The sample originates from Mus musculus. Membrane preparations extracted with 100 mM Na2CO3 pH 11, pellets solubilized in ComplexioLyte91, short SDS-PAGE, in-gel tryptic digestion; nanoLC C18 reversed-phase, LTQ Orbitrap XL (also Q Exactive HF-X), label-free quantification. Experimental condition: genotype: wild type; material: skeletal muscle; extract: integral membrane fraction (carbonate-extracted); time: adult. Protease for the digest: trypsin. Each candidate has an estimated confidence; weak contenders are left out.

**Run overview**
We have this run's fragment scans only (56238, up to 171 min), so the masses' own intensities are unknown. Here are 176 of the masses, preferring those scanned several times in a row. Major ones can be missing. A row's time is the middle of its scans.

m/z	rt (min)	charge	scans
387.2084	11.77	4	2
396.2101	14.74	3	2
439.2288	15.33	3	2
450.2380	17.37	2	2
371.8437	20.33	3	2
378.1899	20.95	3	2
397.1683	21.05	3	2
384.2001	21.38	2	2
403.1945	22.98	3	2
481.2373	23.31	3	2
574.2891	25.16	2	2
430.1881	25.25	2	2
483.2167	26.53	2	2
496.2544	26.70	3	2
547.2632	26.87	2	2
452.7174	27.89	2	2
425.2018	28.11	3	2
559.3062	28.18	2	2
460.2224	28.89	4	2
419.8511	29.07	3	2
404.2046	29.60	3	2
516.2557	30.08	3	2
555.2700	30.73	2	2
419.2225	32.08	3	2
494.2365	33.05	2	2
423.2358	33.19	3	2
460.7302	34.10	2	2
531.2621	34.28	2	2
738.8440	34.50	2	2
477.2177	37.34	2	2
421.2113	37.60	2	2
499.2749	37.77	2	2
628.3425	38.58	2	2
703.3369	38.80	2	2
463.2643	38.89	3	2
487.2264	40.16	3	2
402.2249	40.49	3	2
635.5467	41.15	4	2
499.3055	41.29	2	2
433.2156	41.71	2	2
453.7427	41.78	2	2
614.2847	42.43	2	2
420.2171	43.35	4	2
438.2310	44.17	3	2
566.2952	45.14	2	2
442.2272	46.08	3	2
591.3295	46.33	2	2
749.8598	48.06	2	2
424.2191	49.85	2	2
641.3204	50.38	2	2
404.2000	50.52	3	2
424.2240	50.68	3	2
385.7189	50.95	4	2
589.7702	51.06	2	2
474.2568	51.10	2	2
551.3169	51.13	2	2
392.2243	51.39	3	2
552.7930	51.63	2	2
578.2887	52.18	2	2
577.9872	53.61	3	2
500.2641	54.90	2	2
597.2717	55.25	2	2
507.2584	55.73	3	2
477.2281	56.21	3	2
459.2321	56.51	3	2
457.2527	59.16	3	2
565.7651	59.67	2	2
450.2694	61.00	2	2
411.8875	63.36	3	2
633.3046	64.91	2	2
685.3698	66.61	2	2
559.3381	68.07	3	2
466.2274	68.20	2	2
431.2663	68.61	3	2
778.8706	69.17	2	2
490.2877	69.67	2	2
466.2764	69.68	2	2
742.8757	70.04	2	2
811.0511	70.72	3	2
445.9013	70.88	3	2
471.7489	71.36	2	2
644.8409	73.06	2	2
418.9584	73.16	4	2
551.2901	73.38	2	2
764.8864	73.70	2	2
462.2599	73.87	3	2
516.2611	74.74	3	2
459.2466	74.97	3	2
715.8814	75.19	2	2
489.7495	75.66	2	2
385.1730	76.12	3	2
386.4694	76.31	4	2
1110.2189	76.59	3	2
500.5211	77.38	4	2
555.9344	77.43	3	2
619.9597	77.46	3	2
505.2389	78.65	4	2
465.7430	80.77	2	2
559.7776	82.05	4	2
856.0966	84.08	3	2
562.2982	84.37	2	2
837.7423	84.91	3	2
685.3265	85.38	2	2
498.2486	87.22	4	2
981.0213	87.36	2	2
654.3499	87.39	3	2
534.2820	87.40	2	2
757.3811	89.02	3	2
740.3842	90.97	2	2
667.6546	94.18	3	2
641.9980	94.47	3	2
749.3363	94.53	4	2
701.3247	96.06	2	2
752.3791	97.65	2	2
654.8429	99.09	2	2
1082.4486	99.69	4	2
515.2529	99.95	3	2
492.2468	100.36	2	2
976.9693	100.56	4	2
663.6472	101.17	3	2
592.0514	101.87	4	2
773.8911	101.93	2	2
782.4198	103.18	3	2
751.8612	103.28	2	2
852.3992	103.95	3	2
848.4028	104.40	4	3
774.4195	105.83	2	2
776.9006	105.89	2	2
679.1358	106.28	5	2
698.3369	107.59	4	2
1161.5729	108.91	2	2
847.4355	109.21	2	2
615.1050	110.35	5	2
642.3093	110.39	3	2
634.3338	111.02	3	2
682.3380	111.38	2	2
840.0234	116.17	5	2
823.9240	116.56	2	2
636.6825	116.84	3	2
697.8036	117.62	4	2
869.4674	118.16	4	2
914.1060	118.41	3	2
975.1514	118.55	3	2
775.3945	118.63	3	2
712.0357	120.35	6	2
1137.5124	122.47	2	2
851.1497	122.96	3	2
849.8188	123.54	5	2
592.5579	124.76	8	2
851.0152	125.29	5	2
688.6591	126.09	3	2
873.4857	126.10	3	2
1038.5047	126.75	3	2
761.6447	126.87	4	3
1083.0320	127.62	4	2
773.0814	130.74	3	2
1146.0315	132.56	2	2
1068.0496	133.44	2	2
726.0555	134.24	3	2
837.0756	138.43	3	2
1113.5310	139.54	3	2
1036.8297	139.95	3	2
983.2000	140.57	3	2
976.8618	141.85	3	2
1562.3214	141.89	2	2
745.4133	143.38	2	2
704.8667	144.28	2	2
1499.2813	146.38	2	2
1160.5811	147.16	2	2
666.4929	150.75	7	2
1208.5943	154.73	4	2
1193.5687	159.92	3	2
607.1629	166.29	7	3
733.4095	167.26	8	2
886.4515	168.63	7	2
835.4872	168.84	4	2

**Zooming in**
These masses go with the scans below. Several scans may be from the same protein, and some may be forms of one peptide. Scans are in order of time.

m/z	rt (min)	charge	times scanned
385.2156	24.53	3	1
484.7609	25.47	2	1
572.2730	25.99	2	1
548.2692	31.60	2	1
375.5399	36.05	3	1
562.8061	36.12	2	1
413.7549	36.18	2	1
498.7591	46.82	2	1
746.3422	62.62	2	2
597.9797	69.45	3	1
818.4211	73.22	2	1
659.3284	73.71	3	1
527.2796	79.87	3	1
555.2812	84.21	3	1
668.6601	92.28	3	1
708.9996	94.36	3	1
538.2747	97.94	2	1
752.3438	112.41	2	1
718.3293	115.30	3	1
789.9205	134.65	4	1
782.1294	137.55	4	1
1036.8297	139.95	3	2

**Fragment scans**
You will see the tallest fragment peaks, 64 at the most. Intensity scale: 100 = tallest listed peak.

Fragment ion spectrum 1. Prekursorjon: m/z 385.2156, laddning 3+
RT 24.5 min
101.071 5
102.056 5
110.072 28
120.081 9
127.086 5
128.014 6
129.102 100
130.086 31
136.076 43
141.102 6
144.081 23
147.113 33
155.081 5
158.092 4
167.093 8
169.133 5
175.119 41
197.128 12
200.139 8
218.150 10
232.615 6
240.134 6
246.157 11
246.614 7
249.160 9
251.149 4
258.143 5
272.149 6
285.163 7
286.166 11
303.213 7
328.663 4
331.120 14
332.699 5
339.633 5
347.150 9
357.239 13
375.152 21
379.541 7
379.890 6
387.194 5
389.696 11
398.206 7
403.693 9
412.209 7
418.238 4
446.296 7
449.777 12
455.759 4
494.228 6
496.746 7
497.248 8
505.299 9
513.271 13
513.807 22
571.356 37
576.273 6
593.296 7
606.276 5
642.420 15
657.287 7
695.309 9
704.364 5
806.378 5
Putative IDs:
#1 KDAH[Carbamidomethyl]SNLLAK - 0.65
Protein: Protein NipSnap homolog 2 (Nipsnap2, O55126), if the peptide is right
Ions assigned:
* 110.07 = immonium H
* 129.10 = y1-H2O
* 130.09 = y1-NH3
* 147.11 = y1
* 200.14 = y2-H2O
* 218.15 = y2
* 246.61 = b4-NH3^2+
* 347.15 = b6-NH3^2+
* 379.54 = precursor-NH3^3+
* 403.69 = b7-NH3^2+
* 412.21 = b7^2+
* 455.76 = y8^2+
* 513.27 = y9^2+
* 806.38 = b7-NH3

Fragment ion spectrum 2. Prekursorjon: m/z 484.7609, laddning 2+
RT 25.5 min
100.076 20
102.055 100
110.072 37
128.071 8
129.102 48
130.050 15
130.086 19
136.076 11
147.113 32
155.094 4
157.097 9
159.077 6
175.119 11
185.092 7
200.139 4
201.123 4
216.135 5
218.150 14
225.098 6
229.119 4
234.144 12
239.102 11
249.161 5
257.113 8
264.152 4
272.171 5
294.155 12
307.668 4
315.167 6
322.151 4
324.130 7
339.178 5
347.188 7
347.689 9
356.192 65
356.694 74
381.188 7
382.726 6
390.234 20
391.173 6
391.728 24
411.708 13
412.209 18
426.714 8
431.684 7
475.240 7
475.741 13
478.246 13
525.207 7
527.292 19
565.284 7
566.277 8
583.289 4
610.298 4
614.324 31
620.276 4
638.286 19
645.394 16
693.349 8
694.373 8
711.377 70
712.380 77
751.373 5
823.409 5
Putative IDs:
#1 DAHSNLLAK - 0.99
Protein: Protein NipSnap homolog 2 (Nipsnap2, O55126)
Ions assigned:
* 110.07 = immonium H
* 129.10 = y1-H2O
* 130.09 = y1-NH3
* 147.11 = y1
* 159.08 = a2
* 200.14 = y2-H2O
* 201.12 = y2-NH3
* 218.15 = y2
* 315.17 = SNL internal
* 324.13 = b3
* 382.73 = y7-H2O^2+
* 391.73 = y7^2+
* 411.71 = b8^2+
* 525.21 = b5
* 610.30 = a6
* 620.28 = b6-H2O
* 638.29 = b6
* 645.39 = y6
* 751.37 = b7

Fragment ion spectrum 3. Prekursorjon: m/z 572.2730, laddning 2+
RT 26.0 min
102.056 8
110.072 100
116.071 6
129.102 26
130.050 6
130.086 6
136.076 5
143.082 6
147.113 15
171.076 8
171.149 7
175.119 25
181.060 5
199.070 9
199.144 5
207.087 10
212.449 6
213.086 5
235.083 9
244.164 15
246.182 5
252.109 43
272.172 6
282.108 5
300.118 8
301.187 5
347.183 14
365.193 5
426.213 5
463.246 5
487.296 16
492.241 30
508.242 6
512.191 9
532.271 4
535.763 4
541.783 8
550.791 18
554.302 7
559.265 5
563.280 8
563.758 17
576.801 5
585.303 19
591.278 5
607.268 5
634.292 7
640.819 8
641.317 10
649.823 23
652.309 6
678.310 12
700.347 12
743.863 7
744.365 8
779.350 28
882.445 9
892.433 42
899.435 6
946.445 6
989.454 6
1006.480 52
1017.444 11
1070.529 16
Putative IDs:
#1 HNLTADTSER - 0.99
Protein: Sodium/hydrogen exchanger 2 (Slc9a2, Q3ZAS0)
Ions assigned:
* 102.06 = immonium E
* 110.07 = immonium H
* 175.12 = y1
* 235.08 = b2-NH3
* 252.11 = b2
* 347.18 = b3-H2O
* 365.19 = b3
* 492.24 = y4
* 563.76 = precursor-NH3^2+
* 607.27 = y5
* 634.29 = b6-H2O
* 652.31 = b6
* 678.31 = y6
* 779.35 = y7
* 892.43 = y8
* 989.45 = y9-NH3
* 1006.48 = y9

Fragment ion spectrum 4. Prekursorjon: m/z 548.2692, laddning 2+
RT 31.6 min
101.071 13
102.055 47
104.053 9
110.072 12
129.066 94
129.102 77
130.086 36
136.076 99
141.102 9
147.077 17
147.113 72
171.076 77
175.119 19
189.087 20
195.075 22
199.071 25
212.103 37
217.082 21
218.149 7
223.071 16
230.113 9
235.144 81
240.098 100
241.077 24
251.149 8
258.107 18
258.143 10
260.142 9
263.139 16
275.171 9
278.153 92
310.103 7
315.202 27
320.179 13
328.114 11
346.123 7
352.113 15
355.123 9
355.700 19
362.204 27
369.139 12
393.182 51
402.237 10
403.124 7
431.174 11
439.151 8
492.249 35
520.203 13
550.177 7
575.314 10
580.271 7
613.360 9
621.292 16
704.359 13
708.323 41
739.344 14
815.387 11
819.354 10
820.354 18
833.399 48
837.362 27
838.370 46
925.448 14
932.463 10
Putative IDs:
#1 YVEENVSQK - 0.99
Protein: Sodium/hydrogen exchanger 2 (Slc9a2, Q3ZAS0)
Ions assigned:
* 101.07 = immonium Q
* 102.06 = immonium E
* 129.10 = y1-H2O
* 130.09 = y1-NH3
* 136.08 = immonium Y
* 147.11 = y1
* 235.14 = a2
* 258.14 = y2-NH3
* 263.14 = b2
* 275.17 = y2
* 362.20 = y3
* 575.31 = y5
* 704.36 = y6
* 815.39 = y7-H2O
* 833.40 = y7
* 932.46 = y8

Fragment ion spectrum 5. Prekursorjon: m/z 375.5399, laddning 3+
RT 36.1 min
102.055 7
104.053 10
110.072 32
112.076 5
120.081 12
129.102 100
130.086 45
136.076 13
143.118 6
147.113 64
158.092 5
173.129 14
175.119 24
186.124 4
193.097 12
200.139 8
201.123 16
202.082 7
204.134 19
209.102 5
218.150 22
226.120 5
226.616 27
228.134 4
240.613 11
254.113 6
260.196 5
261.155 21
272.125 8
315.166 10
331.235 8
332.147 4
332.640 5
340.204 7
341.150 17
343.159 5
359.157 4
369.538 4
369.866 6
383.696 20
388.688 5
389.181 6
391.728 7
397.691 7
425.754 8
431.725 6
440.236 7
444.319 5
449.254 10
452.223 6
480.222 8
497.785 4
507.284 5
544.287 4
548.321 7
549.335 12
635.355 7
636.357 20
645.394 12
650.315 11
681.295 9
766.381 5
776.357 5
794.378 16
Against scan 2, this peptide measures about 156.09 Da heavier. The peaks in common include scan 2's y1, y2, y6 and y7^2+. Moved by the same mass: scan 2's b3 to 480.22 (b4 here), b5 to 681.30 (b6 here), b6 to 794.38 (b7 here).
Putative IDs:
#1 [Formyl]-KDAHSNLLAK - 0.85
Protein: Protein NipSnap homolog 2 (Nipsnap2, O55126)
Ions assigned:
* 110.07 = immonium H
* 129.10 = a1
* 130.09 = y1-NH3
* 147.11 = y1
* 200.14 = y2-H2O
* 201.12 = y2-NH3
* 202.08 = SN internal
* 209.10 = AH internal
* 218.15 = y2
* 228.13 = NL internal
* 240.61 = b4^2+
* 254.11 = b2-H2O
* 272.13 = b2
* 315.17 = a3
* 331.24 = y3
* 332.15 = b6-H2O^2+
* 332.64 = b6-NH3^2+
* 341.15 = b6^2+
* 343.16 = b3
* 369.54 = precursor-H2O^3+
* 369.87 = precursor-NH3^3+
* 388.69 = b7-H2O^2+
* 389.18 = b7-NH3^2+
* 391.73 = y7^2+
* 397.69 = b7^2+
* 444.32 = y4
* 452.22 = a4
* 480.22 = b4
* 645.39 = y6
* 681.30 = b6
* 766.38 = a7
* 776.36 = b7-H2O
* 794.38 = b7

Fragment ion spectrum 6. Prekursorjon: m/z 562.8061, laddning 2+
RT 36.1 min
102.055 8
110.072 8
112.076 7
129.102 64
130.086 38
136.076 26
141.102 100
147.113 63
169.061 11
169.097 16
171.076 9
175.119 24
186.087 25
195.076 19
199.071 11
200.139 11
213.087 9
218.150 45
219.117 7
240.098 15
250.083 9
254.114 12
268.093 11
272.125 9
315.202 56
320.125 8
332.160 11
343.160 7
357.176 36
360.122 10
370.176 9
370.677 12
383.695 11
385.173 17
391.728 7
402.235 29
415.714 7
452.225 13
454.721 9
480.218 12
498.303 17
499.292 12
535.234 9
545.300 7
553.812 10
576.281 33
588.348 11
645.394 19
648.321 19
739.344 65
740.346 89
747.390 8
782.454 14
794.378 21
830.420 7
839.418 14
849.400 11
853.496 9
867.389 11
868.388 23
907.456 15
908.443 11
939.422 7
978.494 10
The same neutral mass as scan 5, at another charge and at about the same time. A modification may sit on another residue here, which would move the fragments between the two sites. Shared peaks include that scan's b2, b3, b4, b7, y1, y2, y6 and y7^2+.
Putative IDs:
#1 K[Formyl]DAHSNLLAK - 0.55
#2 [Formyl]-KDAHSNLLAK - 0.25
Positional isomers that this scan does not fully resolve.
Protein: Protein NipSnap homolog 2 (Nipsnap2, O55126)
Ions assigned for the leading candidate:
* 110.07 = immonium H
* 129.10 = a1
* 130.09 = y1-NH3
* 147.11 = y1
* 200.14 = y2-H2O
* 218.15 = y2
* 254.11 = b2-H2O
* 272.13 = b2
* 343.16 = b3
* 391.73 = y7^2+
* 452.23 = a4
* 480.22 = b4
* 553.81 = precursor-H2O^2+
* 645.39 = y6
* 782.45 = y7
* 794.38 = b7
* 853.50 = y8
* 907.46 = b8
* 978.49 = b9

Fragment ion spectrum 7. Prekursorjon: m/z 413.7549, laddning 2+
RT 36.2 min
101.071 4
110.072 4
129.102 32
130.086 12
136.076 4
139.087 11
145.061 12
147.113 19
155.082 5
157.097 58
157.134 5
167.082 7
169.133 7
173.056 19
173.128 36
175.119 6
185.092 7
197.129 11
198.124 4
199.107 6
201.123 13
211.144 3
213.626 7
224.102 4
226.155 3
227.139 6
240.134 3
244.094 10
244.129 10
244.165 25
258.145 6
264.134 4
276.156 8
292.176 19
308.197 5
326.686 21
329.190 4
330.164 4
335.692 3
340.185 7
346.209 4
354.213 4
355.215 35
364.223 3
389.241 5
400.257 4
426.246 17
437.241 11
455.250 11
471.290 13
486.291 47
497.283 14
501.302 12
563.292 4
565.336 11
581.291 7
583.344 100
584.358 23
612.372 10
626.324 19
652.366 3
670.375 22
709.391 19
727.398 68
Putative IDs: unidentified
Several fragments fit a peptide of similar m/z: VGSPPLEK [z=2] - y1 147.11, b2 157.10, b3 244.13, y2 276.16, y3 389.24, y4 486.29, y5 583.34, y6 670.38, y7 727.40

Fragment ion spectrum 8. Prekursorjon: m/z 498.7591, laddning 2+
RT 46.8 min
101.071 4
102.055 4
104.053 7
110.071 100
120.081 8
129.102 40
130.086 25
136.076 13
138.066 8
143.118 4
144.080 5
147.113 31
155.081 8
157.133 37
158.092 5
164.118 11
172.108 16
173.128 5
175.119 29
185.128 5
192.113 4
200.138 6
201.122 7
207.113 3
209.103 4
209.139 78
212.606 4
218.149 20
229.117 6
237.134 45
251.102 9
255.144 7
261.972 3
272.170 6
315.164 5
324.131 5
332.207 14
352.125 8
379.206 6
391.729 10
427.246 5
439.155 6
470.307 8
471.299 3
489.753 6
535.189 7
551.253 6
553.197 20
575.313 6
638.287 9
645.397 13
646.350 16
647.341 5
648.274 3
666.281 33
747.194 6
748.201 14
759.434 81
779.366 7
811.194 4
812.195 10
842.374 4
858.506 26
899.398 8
Compared with scan 2, the neutral mass is about 28.00 Da heavier. Shared peaks include scan 2's y1, y2, y6 and y7^2+. Shifted by that mass: scan 2's b3 to 352.13, b5 to 553.20, b6 to 666.28, b7 to 779.37.
Putative IDs:
#1 [Formyl]-DAHSNLLAK - 0.85
Protein: Protein NipSnap homolog 2 (Nipsnap2, O55126)
Ions assigned:
* 110.07 = immonium H
* 129.10 = y1-H2O
* 130.09 = y1-NH3
* 147.11 = y1
* 200.14 = y2-H2O
* 201.12 = y2-NH3
* 218.15 = y2
* 315.16 = SNL internal
* 324.13 = a3
* 352.13 = b3
* 391.73 = y7^2+
* 427.25 = y8^2+
* 439.16 = b4
* 489.75 = precursor-H2O^2+
* 535.19 = b5-H2O
* 553.20 = b5
* 638.29 = a6
* 645.40 = y6
* 648.27 = b6-H2O
* 666.28 = b6
* 779.37 = b7

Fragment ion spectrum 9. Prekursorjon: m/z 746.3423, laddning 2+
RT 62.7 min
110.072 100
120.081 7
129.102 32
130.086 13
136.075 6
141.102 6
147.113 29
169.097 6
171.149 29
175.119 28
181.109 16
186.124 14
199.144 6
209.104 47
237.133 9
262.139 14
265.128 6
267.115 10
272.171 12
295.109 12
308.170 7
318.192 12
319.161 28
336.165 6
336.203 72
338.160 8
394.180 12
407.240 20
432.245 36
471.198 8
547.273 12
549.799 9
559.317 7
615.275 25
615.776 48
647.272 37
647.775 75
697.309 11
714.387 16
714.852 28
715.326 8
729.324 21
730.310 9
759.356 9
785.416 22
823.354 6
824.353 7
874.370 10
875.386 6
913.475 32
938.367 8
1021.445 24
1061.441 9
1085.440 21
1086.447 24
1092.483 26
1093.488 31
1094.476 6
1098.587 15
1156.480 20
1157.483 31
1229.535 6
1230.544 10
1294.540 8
Putative IDs:
#1 VVHAFDM[Oxidation]EDLGDK - 0.99
Protein: CDGSH iron-sulfur domain-containing protein 1 (Cisd1, Q91WS0)
Ions assigned:
* 110.07 = immonium H
* 120.08 = immonium F
* 129.10 = y1-H2O
* 130.09 = y1-NH3
* 147.11 = y1
* 171.15 = a2
* 181.11 = HA-CO internal
* 199.14 = b2
* 209.10 = HA internal
* 237.13 = VH internal
* 262.14 = y2
* 308.17 = VHA internal
* 318.19 = b3-H2O
* 319.16 = y3
* 336.20 = b3
* 407.24 = b4
* 432.25 = y4
* 471.20 = HAFD internal
* 547.27 = y5
* 615.28 = y11-CH4SO^2+
* 615.78 = b11^2+
* 647.27 = y11^2+
* 759.36 = y7-CH4SO
* 823.35 = y7
* 1021.45 = y9-CH4SO
* 1085.44 = y9
* 1086.45 = y9 13C
* 1092.48 = y10-CH4SO
* 1093.49 = y10-CH4SO 13C
* 1156.48 = y10
* 1229.54 = y11-CH4SO
* 1230.54 = b11

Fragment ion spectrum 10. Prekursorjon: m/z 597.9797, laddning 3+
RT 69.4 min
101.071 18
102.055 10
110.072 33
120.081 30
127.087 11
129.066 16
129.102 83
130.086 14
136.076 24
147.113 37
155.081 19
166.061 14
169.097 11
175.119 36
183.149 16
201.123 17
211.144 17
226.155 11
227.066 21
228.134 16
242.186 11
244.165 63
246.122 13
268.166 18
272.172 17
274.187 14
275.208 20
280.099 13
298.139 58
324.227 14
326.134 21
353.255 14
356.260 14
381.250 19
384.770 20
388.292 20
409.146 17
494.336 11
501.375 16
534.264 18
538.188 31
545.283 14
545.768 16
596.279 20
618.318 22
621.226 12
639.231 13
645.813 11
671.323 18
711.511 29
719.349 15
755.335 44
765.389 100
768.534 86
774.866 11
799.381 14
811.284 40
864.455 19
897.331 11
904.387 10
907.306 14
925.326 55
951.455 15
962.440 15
Putative IDs:
#1 [Formyl]-HNEETGDNVGPLIIKK - 0.85
Protein: CDGSH iron-sulfur domain-containing protein 1 (Cisd1, Q91WS0)
Ions assigned:
* 102.06 = immonium E
* 110.07 = immonium H
* 129.10 = y1-H2O
* 130.09 = y1-NH3
* 147.11 = y1
* 166.06 = b1
* 268.17 = GPL internal
* 275.21 = y2
* 324.23 = PLI internal
* 356.26 = y6^2+
* 381.25 = GPLI internal
* 384.77 = y7^2+
* 388.29 = y3
* 409.15 = b3
* 501.38 = y4
* 538.19 = b4
* 621.23 = b5-H2O
* 639.23 = b5
* 711.51 = y6
* 768.53 = y7
* 811.28 = b7
* 897.33 = a8
* 925.33 = b8

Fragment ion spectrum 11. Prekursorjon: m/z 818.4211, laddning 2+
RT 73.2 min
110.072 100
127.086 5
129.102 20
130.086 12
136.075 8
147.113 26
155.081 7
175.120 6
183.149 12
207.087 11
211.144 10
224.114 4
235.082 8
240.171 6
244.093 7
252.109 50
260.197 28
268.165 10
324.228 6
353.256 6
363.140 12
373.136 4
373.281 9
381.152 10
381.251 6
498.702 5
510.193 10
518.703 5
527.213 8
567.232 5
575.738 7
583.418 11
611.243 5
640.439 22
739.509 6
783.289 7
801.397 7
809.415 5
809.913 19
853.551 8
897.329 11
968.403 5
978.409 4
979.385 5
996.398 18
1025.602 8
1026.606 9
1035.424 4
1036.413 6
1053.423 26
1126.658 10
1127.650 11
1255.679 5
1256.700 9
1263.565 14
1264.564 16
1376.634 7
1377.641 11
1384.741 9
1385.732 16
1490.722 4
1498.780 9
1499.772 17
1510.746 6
Putative IDs:
#1 HNEETGDNVGPLIIK - 0.99
Protein: CDGSH iron-sulfur domain-containing protein 1 (Cisd1, Q91WS0)
Ions assigned:
* 110.07 = immonium H
* 127.09 = GP-CO internal
* 129.10 = y1-H2O
* 130.09 = y1-NH3
* 147.11 = y1
* 155.08 = GP internal
* 183.15 = PL-CO internal
* 211.14 = PL internal
* 224.11 = a2
* 235.08 = b2-NH3
* 244.09 = NE internal
* 252.11 = b2
* 260.20 = y2
* 268.17 = GPL internal
* 324.23 = PLI internal
* 363.14 = b3-H2O
* 373.14 = NEE internal
* 373.28 = y3
* 381.15 = b3
* 381.25 = GPLI internal
* 498.70 = b9^2+
* 510.19 = b4
* 518.70 = b10-NH3^2+
* 527.21 = b10^2+
* 567.23 = b11-NH3^2+
* 575.74 = b11^2+
* 583.42 = y5
* 611.24 = b5
* 640.44 = y6
* 739.51 = y7
* 783.29 = b7
* 809.42 = precursor-H2O^2+
* 809.91 = precursor-NH3^2+
* 853.55 = y8
* 897.33 = b8
* 968.40 = a9
* 979.39 = b9-NH3
* 996.40 = b9
* 1025.60 = y10
* 1026.61 = y10 13C
* 1035.42 = b10-H2O
* 1036.41 = b10-NH3
* 1053.42 = b10
* 1126.66 = y11
* 1255.68 = y12
* 1263.57 = b12
* 1264.56 = b12 13C
* 1376.63 = b13
* 1377.64 = b13 13C
* 1384.74 = y13
* 1498.78 = y14

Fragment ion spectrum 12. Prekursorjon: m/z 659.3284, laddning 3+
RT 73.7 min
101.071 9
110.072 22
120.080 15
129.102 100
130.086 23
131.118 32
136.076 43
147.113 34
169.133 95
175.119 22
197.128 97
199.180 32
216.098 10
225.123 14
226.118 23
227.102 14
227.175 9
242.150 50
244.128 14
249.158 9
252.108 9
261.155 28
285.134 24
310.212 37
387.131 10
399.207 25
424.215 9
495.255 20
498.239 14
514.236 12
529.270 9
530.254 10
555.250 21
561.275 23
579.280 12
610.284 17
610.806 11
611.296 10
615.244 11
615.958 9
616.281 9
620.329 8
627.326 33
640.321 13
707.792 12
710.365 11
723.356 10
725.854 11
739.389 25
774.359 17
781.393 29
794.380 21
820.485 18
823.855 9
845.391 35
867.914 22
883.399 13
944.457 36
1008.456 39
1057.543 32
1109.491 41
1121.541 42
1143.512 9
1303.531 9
Putative IDs:
#1 LQFHNVKPEC[Carbamidomethyl]LDAYNK - 0.99
Protein: Protein NipSnap homolog 2 (Nipsnap2, O55126)
Ions assigned:
* 101.07 = immonium Q
* 110.07 = immonium H
* 120.08 = immonium F
* 129.10 = y1-H2O
* 130.09 = y1-NH3
* 136.08 = immonium Y
* 147.11 = y1
* 225.12 = b2-NH3
* 242.15 = b2
* 244.13 = y2-NH3
* 261.16 = y2
* 387.13 = PEC[Carbamidomethyl] internal
* 424.22 = y3
* 495.26 = y4
* 555.25 = y9^2+
* 610.28 = y5
* 615.24 = PEC[Carbamidomethyl]LD internal
* 640.32 = b5
* 723.36 = y6
* 725.85 = y12^2+
* 739.39 = b6
* 794.38 = y13^2+
* 867.91 = y14^2+
* 883.40 = y7
* 1109.49 = y9

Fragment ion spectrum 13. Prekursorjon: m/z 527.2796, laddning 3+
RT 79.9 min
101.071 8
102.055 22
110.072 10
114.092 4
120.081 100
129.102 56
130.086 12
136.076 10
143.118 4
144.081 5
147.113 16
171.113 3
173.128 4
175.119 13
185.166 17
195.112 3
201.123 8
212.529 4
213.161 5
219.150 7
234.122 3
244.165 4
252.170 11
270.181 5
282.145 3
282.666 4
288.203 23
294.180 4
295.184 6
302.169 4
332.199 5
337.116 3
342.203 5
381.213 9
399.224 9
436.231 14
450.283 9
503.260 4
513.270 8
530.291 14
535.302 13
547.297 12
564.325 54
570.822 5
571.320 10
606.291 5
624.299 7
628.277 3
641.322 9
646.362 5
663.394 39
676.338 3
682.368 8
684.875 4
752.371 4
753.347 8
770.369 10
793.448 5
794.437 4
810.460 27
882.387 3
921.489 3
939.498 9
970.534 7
Putative IDs:
#1 [Formyl]-LKENQEFVNFRK - 0.90
Protein: Protein NipSnap homolog 2 (Nipsnap2, O55126)
Ions assigned:
* 101.07 = immonium Q
* 102.06 = immonium E
* 114.09 = a1
* 120.08 = immonium F
* 129.10 = y1-H2O
* 130.09 = y1-NH3
* 147.11 = y1
* 252.17 = b2-H2O
* 270.18 = b2
* 282.67 = y4^2+
* 332.20 = y5^2+
* 381.21 = b3-H2O
* 399.22 = b3
* 450.28 = y3
* 513.27 = b4
* 547.30 = y4-NH3
* 564.33 = y4
* 624.30 = b5-NH3
* 641.32 = b5
* 646.36 = y5-NH3
* 663.39 = y5
* 753.35 = b6-NH3
* 770.37 = b6
* 810.46 = y6
* 921.49 = y7-H2O
* 939.50 = y7

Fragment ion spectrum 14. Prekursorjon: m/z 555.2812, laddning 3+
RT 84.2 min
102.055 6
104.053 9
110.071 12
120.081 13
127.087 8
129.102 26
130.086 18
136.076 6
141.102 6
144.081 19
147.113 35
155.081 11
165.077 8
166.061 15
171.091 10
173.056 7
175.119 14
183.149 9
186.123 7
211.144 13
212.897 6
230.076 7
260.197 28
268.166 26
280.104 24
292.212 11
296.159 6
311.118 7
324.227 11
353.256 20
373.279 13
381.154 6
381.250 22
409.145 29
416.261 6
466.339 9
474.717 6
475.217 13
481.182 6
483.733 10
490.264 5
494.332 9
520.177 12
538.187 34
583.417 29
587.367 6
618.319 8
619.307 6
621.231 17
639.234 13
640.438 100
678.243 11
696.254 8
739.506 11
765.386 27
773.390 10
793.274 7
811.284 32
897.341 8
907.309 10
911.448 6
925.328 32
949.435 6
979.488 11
Relative to scan 11, this peptide measures about 27.99 Da heavier. Shared peaks include scan 11's y1, y2, y3, y5, y6 and y7. Shifted by that mass: that scan's b2 to 280.10, b3 to 409.15, b4 to 538.19, b5 to 639.23, b7 to 811.28.
Putative IDs:
#1 [Formyl]-HNEETGDNVGPLIIK - 0.85
Protein: CDGSH iron-sulfur domain-containing protein 1 (Cisd1, Q91WS0)
Ions assigned:
* 102.06 = immonium E
* 110.07 = immonium H
* 127.09 = GP-CO internal
* 129.10 = y1-H2O
* 130.09 = y1-NH3
* 147.11 = y1
* 155.08 = GP internal
* 166.06 = b1
* 173.06 = GD internal
* 183.15 = PL-CO internal
* 211.14 = PL internal
* 230.08 = DN internal
* 260.20 = y2
* 268.17 = GPL internal
* 280.10 = b2
* 292.21 = y5^2+
* 311.12 = b5-H2O^2+
* 324.23 = PLI internal
* 373.28 = y3
* 381.15 = a3
* 381.25 = GPLI internal
* 409.15 = b3
* 520.18 = b4-H2O
* 538.19 = b4
* 583.42 = y5
* 621.23 = b5-H2O
* 639.23 = b5
* 640.44 = y6
* 678.24 = b6-H2O
* 696.25 = b6
* 739.51 = y7
* 793.27 = b7-H2O
* 811.28 = b7
* 907.31 = b8-H2O
* 925.33 = b8

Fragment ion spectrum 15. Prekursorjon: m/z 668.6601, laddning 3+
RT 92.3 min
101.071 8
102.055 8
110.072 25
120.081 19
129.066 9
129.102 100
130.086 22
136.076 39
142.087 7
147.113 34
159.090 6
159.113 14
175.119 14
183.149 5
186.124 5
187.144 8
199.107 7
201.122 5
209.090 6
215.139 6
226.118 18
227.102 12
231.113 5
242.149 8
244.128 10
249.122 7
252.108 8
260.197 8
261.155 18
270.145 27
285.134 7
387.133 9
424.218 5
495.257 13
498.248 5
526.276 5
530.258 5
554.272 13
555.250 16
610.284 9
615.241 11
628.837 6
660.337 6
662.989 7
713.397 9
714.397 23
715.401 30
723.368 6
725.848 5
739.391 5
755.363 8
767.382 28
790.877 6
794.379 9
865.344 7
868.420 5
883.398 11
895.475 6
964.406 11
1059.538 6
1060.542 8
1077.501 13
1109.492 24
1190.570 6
Against scan 12, the neutral mass is about 28.00 Da heavier. The peaks in common include that scan's y4, y5, y6, y7, y9, y9^2+, y12^2+ and y13^2+. Shifted by that mass: scan 12's b2 to 270.15, b6 to 767.38.
Putative IDs:
#1 [Formyl]-LQFHNVKPEC[Carbamidomethyl]LDAYNK - 0.85
Protein: Protein NipSnap homolog 2 (Nipsnap2, O55126)
Ions assigned:
* 101.07 = immonium Q
* 102.06 = immonium E
* 110.07 = immonium H
* 120.08 = immonium F
* 129.10 = y1-H2O
* 130.09 = y1-NH3
* 136.08 = immonium Y
* 142.09 = b1
* 147.11 = y1
* 199.11 = PE-CO internal
* 209.09 = PE-H2O internal
* 227.10 = PE internal
* 242.15 = a2
* 244.13 = y2-NH3
* 252.11 = HN internal
* 261.16 = y2
* 270.15 = b2
* 285.13 = FH internal
* 387.13 = PEC[Carbamidomethyl] internal
* 424.22 = y3
* 495.26 = y4
* 498.25 = FHNV internal
* 526.28 = a4
* 554.27 = b4
* 555.25 = y9^2+
* 610.28 = y5
* 615.24 = PEC[Carbamidomethyl]LD internal
* 662.99 = precursor-NH3^3+
* 723.37 = y6
* 725.85 = y12^2+
* 739.39 = a6
* 755.36 = b12^2+
* 767.38 = b6
* 790.88 = b13^2+
* 794.38 = y13^2+
* 883.40 = y7
* 895.48 = b7
* 1109.49 = y9

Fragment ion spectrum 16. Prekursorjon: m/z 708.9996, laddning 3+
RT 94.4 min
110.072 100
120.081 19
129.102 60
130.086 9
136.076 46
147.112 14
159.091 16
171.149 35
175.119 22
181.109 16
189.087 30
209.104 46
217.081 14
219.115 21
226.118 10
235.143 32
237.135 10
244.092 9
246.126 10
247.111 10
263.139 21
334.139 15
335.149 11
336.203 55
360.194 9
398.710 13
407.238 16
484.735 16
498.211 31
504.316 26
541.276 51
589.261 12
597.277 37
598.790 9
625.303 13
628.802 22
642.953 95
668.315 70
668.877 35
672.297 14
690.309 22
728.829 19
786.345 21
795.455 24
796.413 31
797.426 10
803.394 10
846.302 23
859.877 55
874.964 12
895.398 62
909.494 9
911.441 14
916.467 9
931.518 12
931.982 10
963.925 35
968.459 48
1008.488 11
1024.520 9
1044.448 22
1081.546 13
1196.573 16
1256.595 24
Against scan 9, the neutral mass is about 633.31 Da heavier. The peaks in common include scan 9's b3 and b4. Shifted by that mass, divided by the ion's charge: that scan's y11^2+ to 963.93 (y16^2+ here).
Putative IDs:
#1 VVHAFDMEDLGDKAVYC[Carbamidomethyl]R - 0.99
Protein: CDGSH iron-sulfur domain-containing protein 1 (Cisd1, Q91WS0)
Ions assigned:
* 110.07 = immonium H
* 120.08 = immonium F
* 136.08 = immonium Y
* 171.15 = a2
* 175.12 = y1
* 181.11 = HA-CO internal
* 209.10 = HA internal
* 235.14 = VY-CO internal
* 237.14 = VH internal
* 263.14 = VY internal
* 334.14 = AFD internal
* 335.15 = y2
* 336.20 = b3
* 398.71 = y6^2+
* 407.24 = b4
* 484.74 = y8^2+
* 498.21 = y3
* 541.28 = y9^2+
* 597.28 = y4
* 598.79 = y10^2+
* 642.95 = y16^3+
* 668.32 = y5
* 728.83 = y12^2+
* 786.35 = y13^2+
* 796.41 = y6
* 859.88 = y14^2+
* 895.40 = y15^2+
* 911.44 = y7
* 963.93 = y16^2+
* 968.46 = y8
* 1044.45 = b9
* 1081.55 = y9
* 1196.57 = y10

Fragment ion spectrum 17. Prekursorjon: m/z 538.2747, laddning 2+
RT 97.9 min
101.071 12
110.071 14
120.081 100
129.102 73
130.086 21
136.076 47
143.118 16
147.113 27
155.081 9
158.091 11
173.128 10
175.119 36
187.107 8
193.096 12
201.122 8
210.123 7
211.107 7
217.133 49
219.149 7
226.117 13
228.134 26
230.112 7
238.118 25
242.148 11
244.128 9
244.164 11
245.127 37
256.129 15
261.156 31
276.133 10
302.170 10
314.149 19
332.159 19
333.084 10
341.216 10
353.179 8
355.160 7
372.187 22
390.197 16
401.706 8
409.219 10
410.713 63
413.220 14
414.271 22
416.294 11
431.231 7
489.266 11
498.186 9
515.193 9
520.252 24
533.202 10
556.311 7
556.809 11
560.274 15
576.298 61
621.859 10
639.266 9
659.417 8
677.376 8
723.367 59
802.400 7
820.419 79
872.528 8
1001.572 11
Putative IDs: not identified

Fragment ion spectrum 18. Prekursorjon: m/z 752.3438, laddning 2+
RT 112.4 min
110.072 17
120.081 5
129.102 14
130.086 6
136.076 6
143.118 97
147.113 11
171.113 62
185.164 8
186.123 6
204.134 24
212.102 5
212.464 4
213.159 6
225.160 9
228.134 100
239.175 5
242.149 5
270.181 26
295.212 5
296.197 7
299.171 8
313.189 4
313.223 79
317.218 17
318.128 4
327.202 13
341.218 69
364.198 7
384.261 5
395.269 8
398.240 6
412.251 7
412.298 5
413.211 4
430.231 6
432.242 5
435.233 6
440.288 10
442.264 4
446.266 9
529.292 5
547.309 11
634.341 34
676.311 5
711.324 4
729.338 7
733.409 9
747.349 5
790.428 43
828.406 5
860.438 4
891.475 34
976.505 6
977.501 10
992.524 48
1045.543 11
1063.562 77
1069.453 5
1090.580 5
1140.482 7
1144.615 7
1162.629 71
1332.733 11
Putative IDs: none found

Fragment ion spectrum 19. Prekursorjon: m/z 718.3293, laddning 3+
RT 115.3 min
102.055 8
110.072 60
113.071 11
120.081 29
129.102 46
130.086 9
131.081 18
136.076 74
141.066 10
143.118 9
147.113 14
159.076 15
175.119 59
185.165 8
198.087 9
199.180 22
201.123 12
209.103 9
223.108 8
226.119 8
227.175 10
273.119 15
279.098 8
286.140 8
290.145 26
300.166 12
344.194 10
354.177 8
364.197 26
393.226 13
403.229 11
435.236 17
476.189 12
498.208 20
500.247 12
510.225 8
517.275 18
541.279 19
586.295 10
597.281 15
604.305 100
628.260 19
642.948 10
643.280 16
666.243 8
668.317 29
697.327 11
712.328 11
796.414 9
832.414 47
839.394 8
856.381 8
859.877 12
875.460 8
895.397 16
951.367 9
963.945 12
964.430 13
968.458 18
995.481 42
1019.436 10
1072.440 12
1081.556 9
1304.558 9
Against scan 16, this peptide measures about 27.99 Da heavier. Shared peaks include that scan's y4, y5, y6, y8, y9, y9^2+, y14^2+ and y15^2+. Shifted by that mass: that scan's b3 to 364.20, b4 to 435.24, b9 to 1072.44.
Putative IDs:
#1 [Formyl]-VVHAFDMEDLGDKAVYC[Carbamidomethyl]R - 0.80
Protein: CDGSH iron-sulfur domain-containing protein 1 (Cisd1, Q91WS0), if the peptide is right
Ions assigned:
* 102.06 = immonium E
* 110.07 = immonium H
* 120.08 = immonium F
* 136.08 = immonium Y
* 175.12 = y1
* 286.14 = DLG internal
* 364.20 = b3
* 435.24 = b4
* 498.21 = y3
* 541.28 = y9^2+
* 597.28 = y4
* 668.32 = y5
* 697.33 = b6
* 712.33 = precursor-H2O^3+
* 796.41 = y6
* 859.88 = y14^2+
* 895.40 = y15^2+
* 968.46 = y8
* 1072.44 = b9
* 1081.56 = y9

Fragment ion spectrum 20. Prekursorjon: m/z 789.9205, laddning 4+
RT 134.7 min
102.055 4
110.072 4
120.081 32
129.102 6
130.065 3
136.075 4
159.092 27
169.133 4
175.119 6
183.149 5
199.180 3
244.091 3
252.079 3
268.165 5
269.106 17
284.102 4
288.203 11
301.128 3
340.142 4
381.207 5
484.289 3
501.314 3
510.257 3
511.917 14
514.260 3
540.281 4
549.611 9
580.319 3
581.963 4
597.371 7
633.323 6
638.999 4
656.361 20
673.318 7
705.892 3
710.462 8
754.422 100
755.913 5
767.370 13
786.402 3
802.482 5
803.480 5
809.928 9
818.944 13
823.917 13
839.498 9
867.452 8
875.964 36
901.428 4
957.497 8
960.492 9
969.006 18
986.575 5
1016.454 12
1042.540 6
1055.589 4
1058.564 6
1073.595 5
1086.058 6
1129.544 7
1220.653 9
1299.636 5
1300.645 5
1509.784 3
Putative IDs:
#1 KNQLLLEFSFWNEPVPRPGPNIYELR - 0.99
Protein: Protein NipSnap homolog 2 (Nipsnap2, O55126)
Ions assigned:
* 102.06 = immonium E
* 120.08 = immonium F
* 136.08 = immonium Y
* 159.09 = immonium W
* 175.12 = y1
* 244.09 = NE internal
* 288.20 = y2
* 301.13 = WN internal
* 484.29 = b4
* 597.37 = b5
* 656.36 = y11^2+
* 705.89 = y12^2+
* 710.46 = b6
* 754.42 = y13^2+
* 809.93 = y14-H2O^2+
* 818.94 = y14^2+
* 839.50 = b7
* 867.45 = y15-NH3^2+
* 875.96 = y15^2+
* 960.49 = y16-NH3^2+
* 969.01 = y16^2+
* 986.58 = b8
* 1042.54 = y17^2+
* 1055.59 = b9-H2O
* 1058.56 = y9
* 1073.60 = b9
* 1086.06 = y18^2+
* 1220.65 = b10
Probably mixed in: MHAAYIRPGGVHQDLPLGLLDDIYEFSK [z=4] - b2 269.11, b3 340.14, y4 510.26, y5 673.32, y6 786.40, y7 901.43, y8 1016.45, y9 1129.54, y13 1509.78

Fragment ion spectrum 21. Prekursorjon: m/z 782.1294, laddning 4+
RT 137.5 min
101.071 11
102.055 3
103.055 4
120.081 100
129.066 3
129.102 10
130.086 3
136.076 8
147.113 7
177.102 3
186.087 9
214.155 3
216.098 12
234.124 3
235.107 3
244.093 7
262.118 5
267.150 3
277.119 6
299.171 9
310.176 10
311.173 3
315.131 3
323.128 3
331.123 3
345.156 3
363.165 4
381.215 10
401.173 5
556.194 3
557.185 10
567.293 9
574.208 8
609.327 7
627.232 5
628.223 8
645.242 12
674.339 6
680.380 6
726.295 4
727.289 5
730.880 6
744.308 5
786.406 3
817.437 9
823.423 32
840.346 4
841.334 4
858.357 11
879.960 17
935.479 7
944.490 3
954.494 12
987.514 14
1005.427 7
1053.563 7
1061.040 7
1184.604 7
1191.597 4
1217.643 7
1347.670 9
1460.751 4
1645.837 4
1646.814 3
Putative IDs:
#1 QDSNEAVGGFFSQIGQLYMVHHLWAYK - 0.99
Protein: a variant or close relative of Protein NipSnap homolog 2 (Nipsnap2, O55126)
Ions assigned:
* 101.07 = a1
* 102.06 = immonium E
* 120.08 = immonium F
* 129.10 = y1-H2O
* 130.09 = y1-NH3
* 136.08 = immonium Y
* 147.11 = y1
* 186.09 = GQ internal
* 216.10 = a2
* 235.11 = FS internal
* 244.09 = b2
* 262.12 = GGF internal
* 299.17 = QIG internal
* 310.18 = y2
* 315.13 = NEA internal
* 331.12 = b3
* 345.16 = FSQ-H2O internal
* 363.17 = FSQ internal
* 381.22 = y3
* 556.19 = b5-H2O
* 557.19 = b5-NH3
* 567.29 = y4
* 574.21 = b5
* 627.23 = b6-H2O
* 628.22 = b6-NH3
* 645.24 = b6
* 674.34 = y10^2+
* 680.38 = y5
* 727.29 = b7-NH3
* 730.88 = y11^2+
* 817.44 = y6
* 823.42 = y13^2+
* 840.35 = b9-H2O
* 841.33 = b9-NH3
* 858.36 = b9
* 879.96 = y14^2+
* 935.48 = y15-NH3^2+
* 954.49 = y7
* 987.51 = y16^2+
* 1005.43 = b10
* 1053.56 = y8
* 1061.04 = y17^2+
* 1184.60 = y9
* 1191.60 = y20^2+
* 1347.67 = y10
* 1460.75 = y11
* 1645.84 = y13

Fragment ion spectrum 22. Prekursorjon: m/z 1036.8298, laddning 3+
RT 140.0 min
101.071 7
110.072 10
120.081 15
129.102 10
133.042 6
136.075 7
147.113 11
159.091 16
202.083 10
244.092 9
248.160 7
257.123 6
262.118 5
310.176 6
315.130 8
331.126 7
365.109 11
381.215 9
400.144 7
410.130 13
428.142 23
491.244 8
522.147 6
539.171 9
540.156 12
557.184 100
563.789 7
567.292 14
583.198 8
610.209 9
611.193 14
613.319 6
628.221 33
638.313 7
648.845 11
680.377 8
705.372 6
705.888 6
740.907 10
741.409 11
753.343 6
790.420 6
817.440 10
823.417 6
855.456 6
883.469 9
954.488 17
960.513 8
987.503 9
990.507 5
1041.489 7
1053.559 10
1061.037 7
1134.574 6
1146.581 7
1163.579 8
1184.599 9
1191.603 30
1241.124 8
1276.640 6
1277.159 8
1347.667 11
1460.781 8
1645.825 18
Compared with scan 21, this peptide measures about 17.02 Da lighter. Shared peaks include that scan's y8, y9, y10, y13, y13^2+, y16^2+, y17^2+ and y20^2+. Moved by the same mass: that scan's b5 to 557.18, b6 to 628.22.
Putative IDs:
#1 [Gln->pyro-Glu]-QDSNEAVGGFFSQIGQLYMVHHLWAYK - 0.99
Protein: a variant or close relative of Protein NipSnap homolog 2 (Nipsnap2, O55126)
Ions assigned:
* 101.07 = immonium Q
* 110.07 = immonium H
* 120.08 = immonium F
* 129.10 = y1-H2O
* 136.08 = immonium Y
* 147.11 = y1
* 159.09 = immonium W
* 202.08 = SN internal
* 244.09 = NE internal
* 262.12 = GGF internal
* 310.18 = y2
* 315.13 = NEA internal
* 331.13 = SNE internal
* 381.22 = y3
* 400.14 = a4
* 410.13 = b4-H2O
* 428.14 = b4
* 539.17 = b5-H2O
* 540.16 = b5-NH3
* 557.18 = b5
* 567.29 = y4
* 610.21 = b6-H2O
* 611.19 = b6-NH3
* 628.22 = b6
* 680.38 = y5
* 817.44 = y6
* 823.42 = y13^2+
* 954.49 = y7
* 987.50 = y16^2+
* 1053.56 = y8
* 1061.04 = y17^2+
* 1134.57 = y18^2+
* 1184.60 = y9
* 1191.60 = y20^2+
* 1241.12 = y21^2+
* 1276.64 = y22^2+
* 1347.67 = y10
* 1645.83 = y13
Probably mixed in: AGQYDGLVELATIC[Carbamidomethyl]ALC[Carbamidomethyl]NDSSLDFNETK [z=3] - y2 248.16, b3 257.12, y4 491.24, y5 638.31, y6 753.34

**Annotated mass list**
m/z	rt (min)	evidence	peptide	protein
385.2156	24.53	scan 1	KDAH[Carbamidomethyl]SNLLAK (uncertain)	Nipsnap2, if the peptide is right
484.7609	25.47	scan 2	DAHSNLLAK	Nipsnap2
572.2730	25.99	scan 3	HNLTADTSER	Slc9a2
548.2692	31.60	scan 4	YVEENVSQK	Slc9a2
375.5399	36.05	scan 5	[Formyl]-KDAHSNLLAK	Nipsnap2
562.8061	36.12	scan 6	K[Formyl]DAHSNLLAK (site uncertain)	Nipsnap2
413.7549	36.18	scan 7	unlabelled	-
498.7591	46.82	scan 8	[Formyl]-DAHSNLLAK	Nipsnap2
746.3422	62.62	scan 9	VVHAFDM[Oxidation]EDLGDK	Cisd1
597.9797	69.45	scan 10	[Formyl]-HNEETGDNVGPLIIKK	Cisd1
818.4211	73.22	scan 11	HNEETGDNVGPLIIK	Cisd1
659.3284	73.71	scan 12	LQFHNVKPEC[Carbamidomethyl]LDAYNK	Nipsnap2
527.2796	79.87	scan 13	[Formyl]-LKENQEFVNFRK	Nipsnap2
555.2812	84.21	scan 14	[Formyl]-HNEETGDNVGPLIIK	Cisd1
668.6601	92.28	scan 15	[Formyl]-LQFHNVKPEC[Carbamidomethyl]LDAYNK	Nipsnap2
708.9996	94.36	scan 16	VVHAFDMEDLGDKAVYC[Carbamidomethyl]R	Cisd1
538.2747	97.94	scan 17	unlabelled	-
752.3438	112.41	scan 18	unlabelled	-
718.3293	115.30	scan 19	[Formyl]-VVHAFDMEDLGDKAVYC[Carbamidomethyl]R (uncertain)	Cisd1, if the peptide is right
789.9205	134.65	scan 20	KNQLLLEFSFWNEPVPRPGPNIYELR	Nipsnap2
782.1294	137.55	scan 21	QDSNEAVGGFFSQIGQLYMVHHLWAYK	a variant or close relative of Nipsnap2
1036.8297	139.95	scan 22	[Gln->pyro-Glu]-QDSNEAVGGFFSQIGQLYMVHHLWAYK	a variant or close relative of Nipsnap2

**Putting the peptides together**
- Scans 2, 5, 6, 8, 12, 13, 15, 20, 21 and 22: 6 peptides of Protein NipSnap homolog 2 (Nipsnap2, O55126) or of its close relatives. Scan 1 may belong here too.
- Scans 3 and 4: 2 peptides of Sodium/hydrogen exchanger 2 (Slc9a2, Q3ZAS0). These scans cover residues 347-355 and 623-632 of its 814 residues.
- Scans 9, 10, 11, 14 and 16: 4 peptides of CDGSH iron-sulfur domain-containing protein 1 (Cisd1, Q91WS0). These scans cover residues 56-73 and 90-105 of its 108 residues. Scan 19 may belong here too.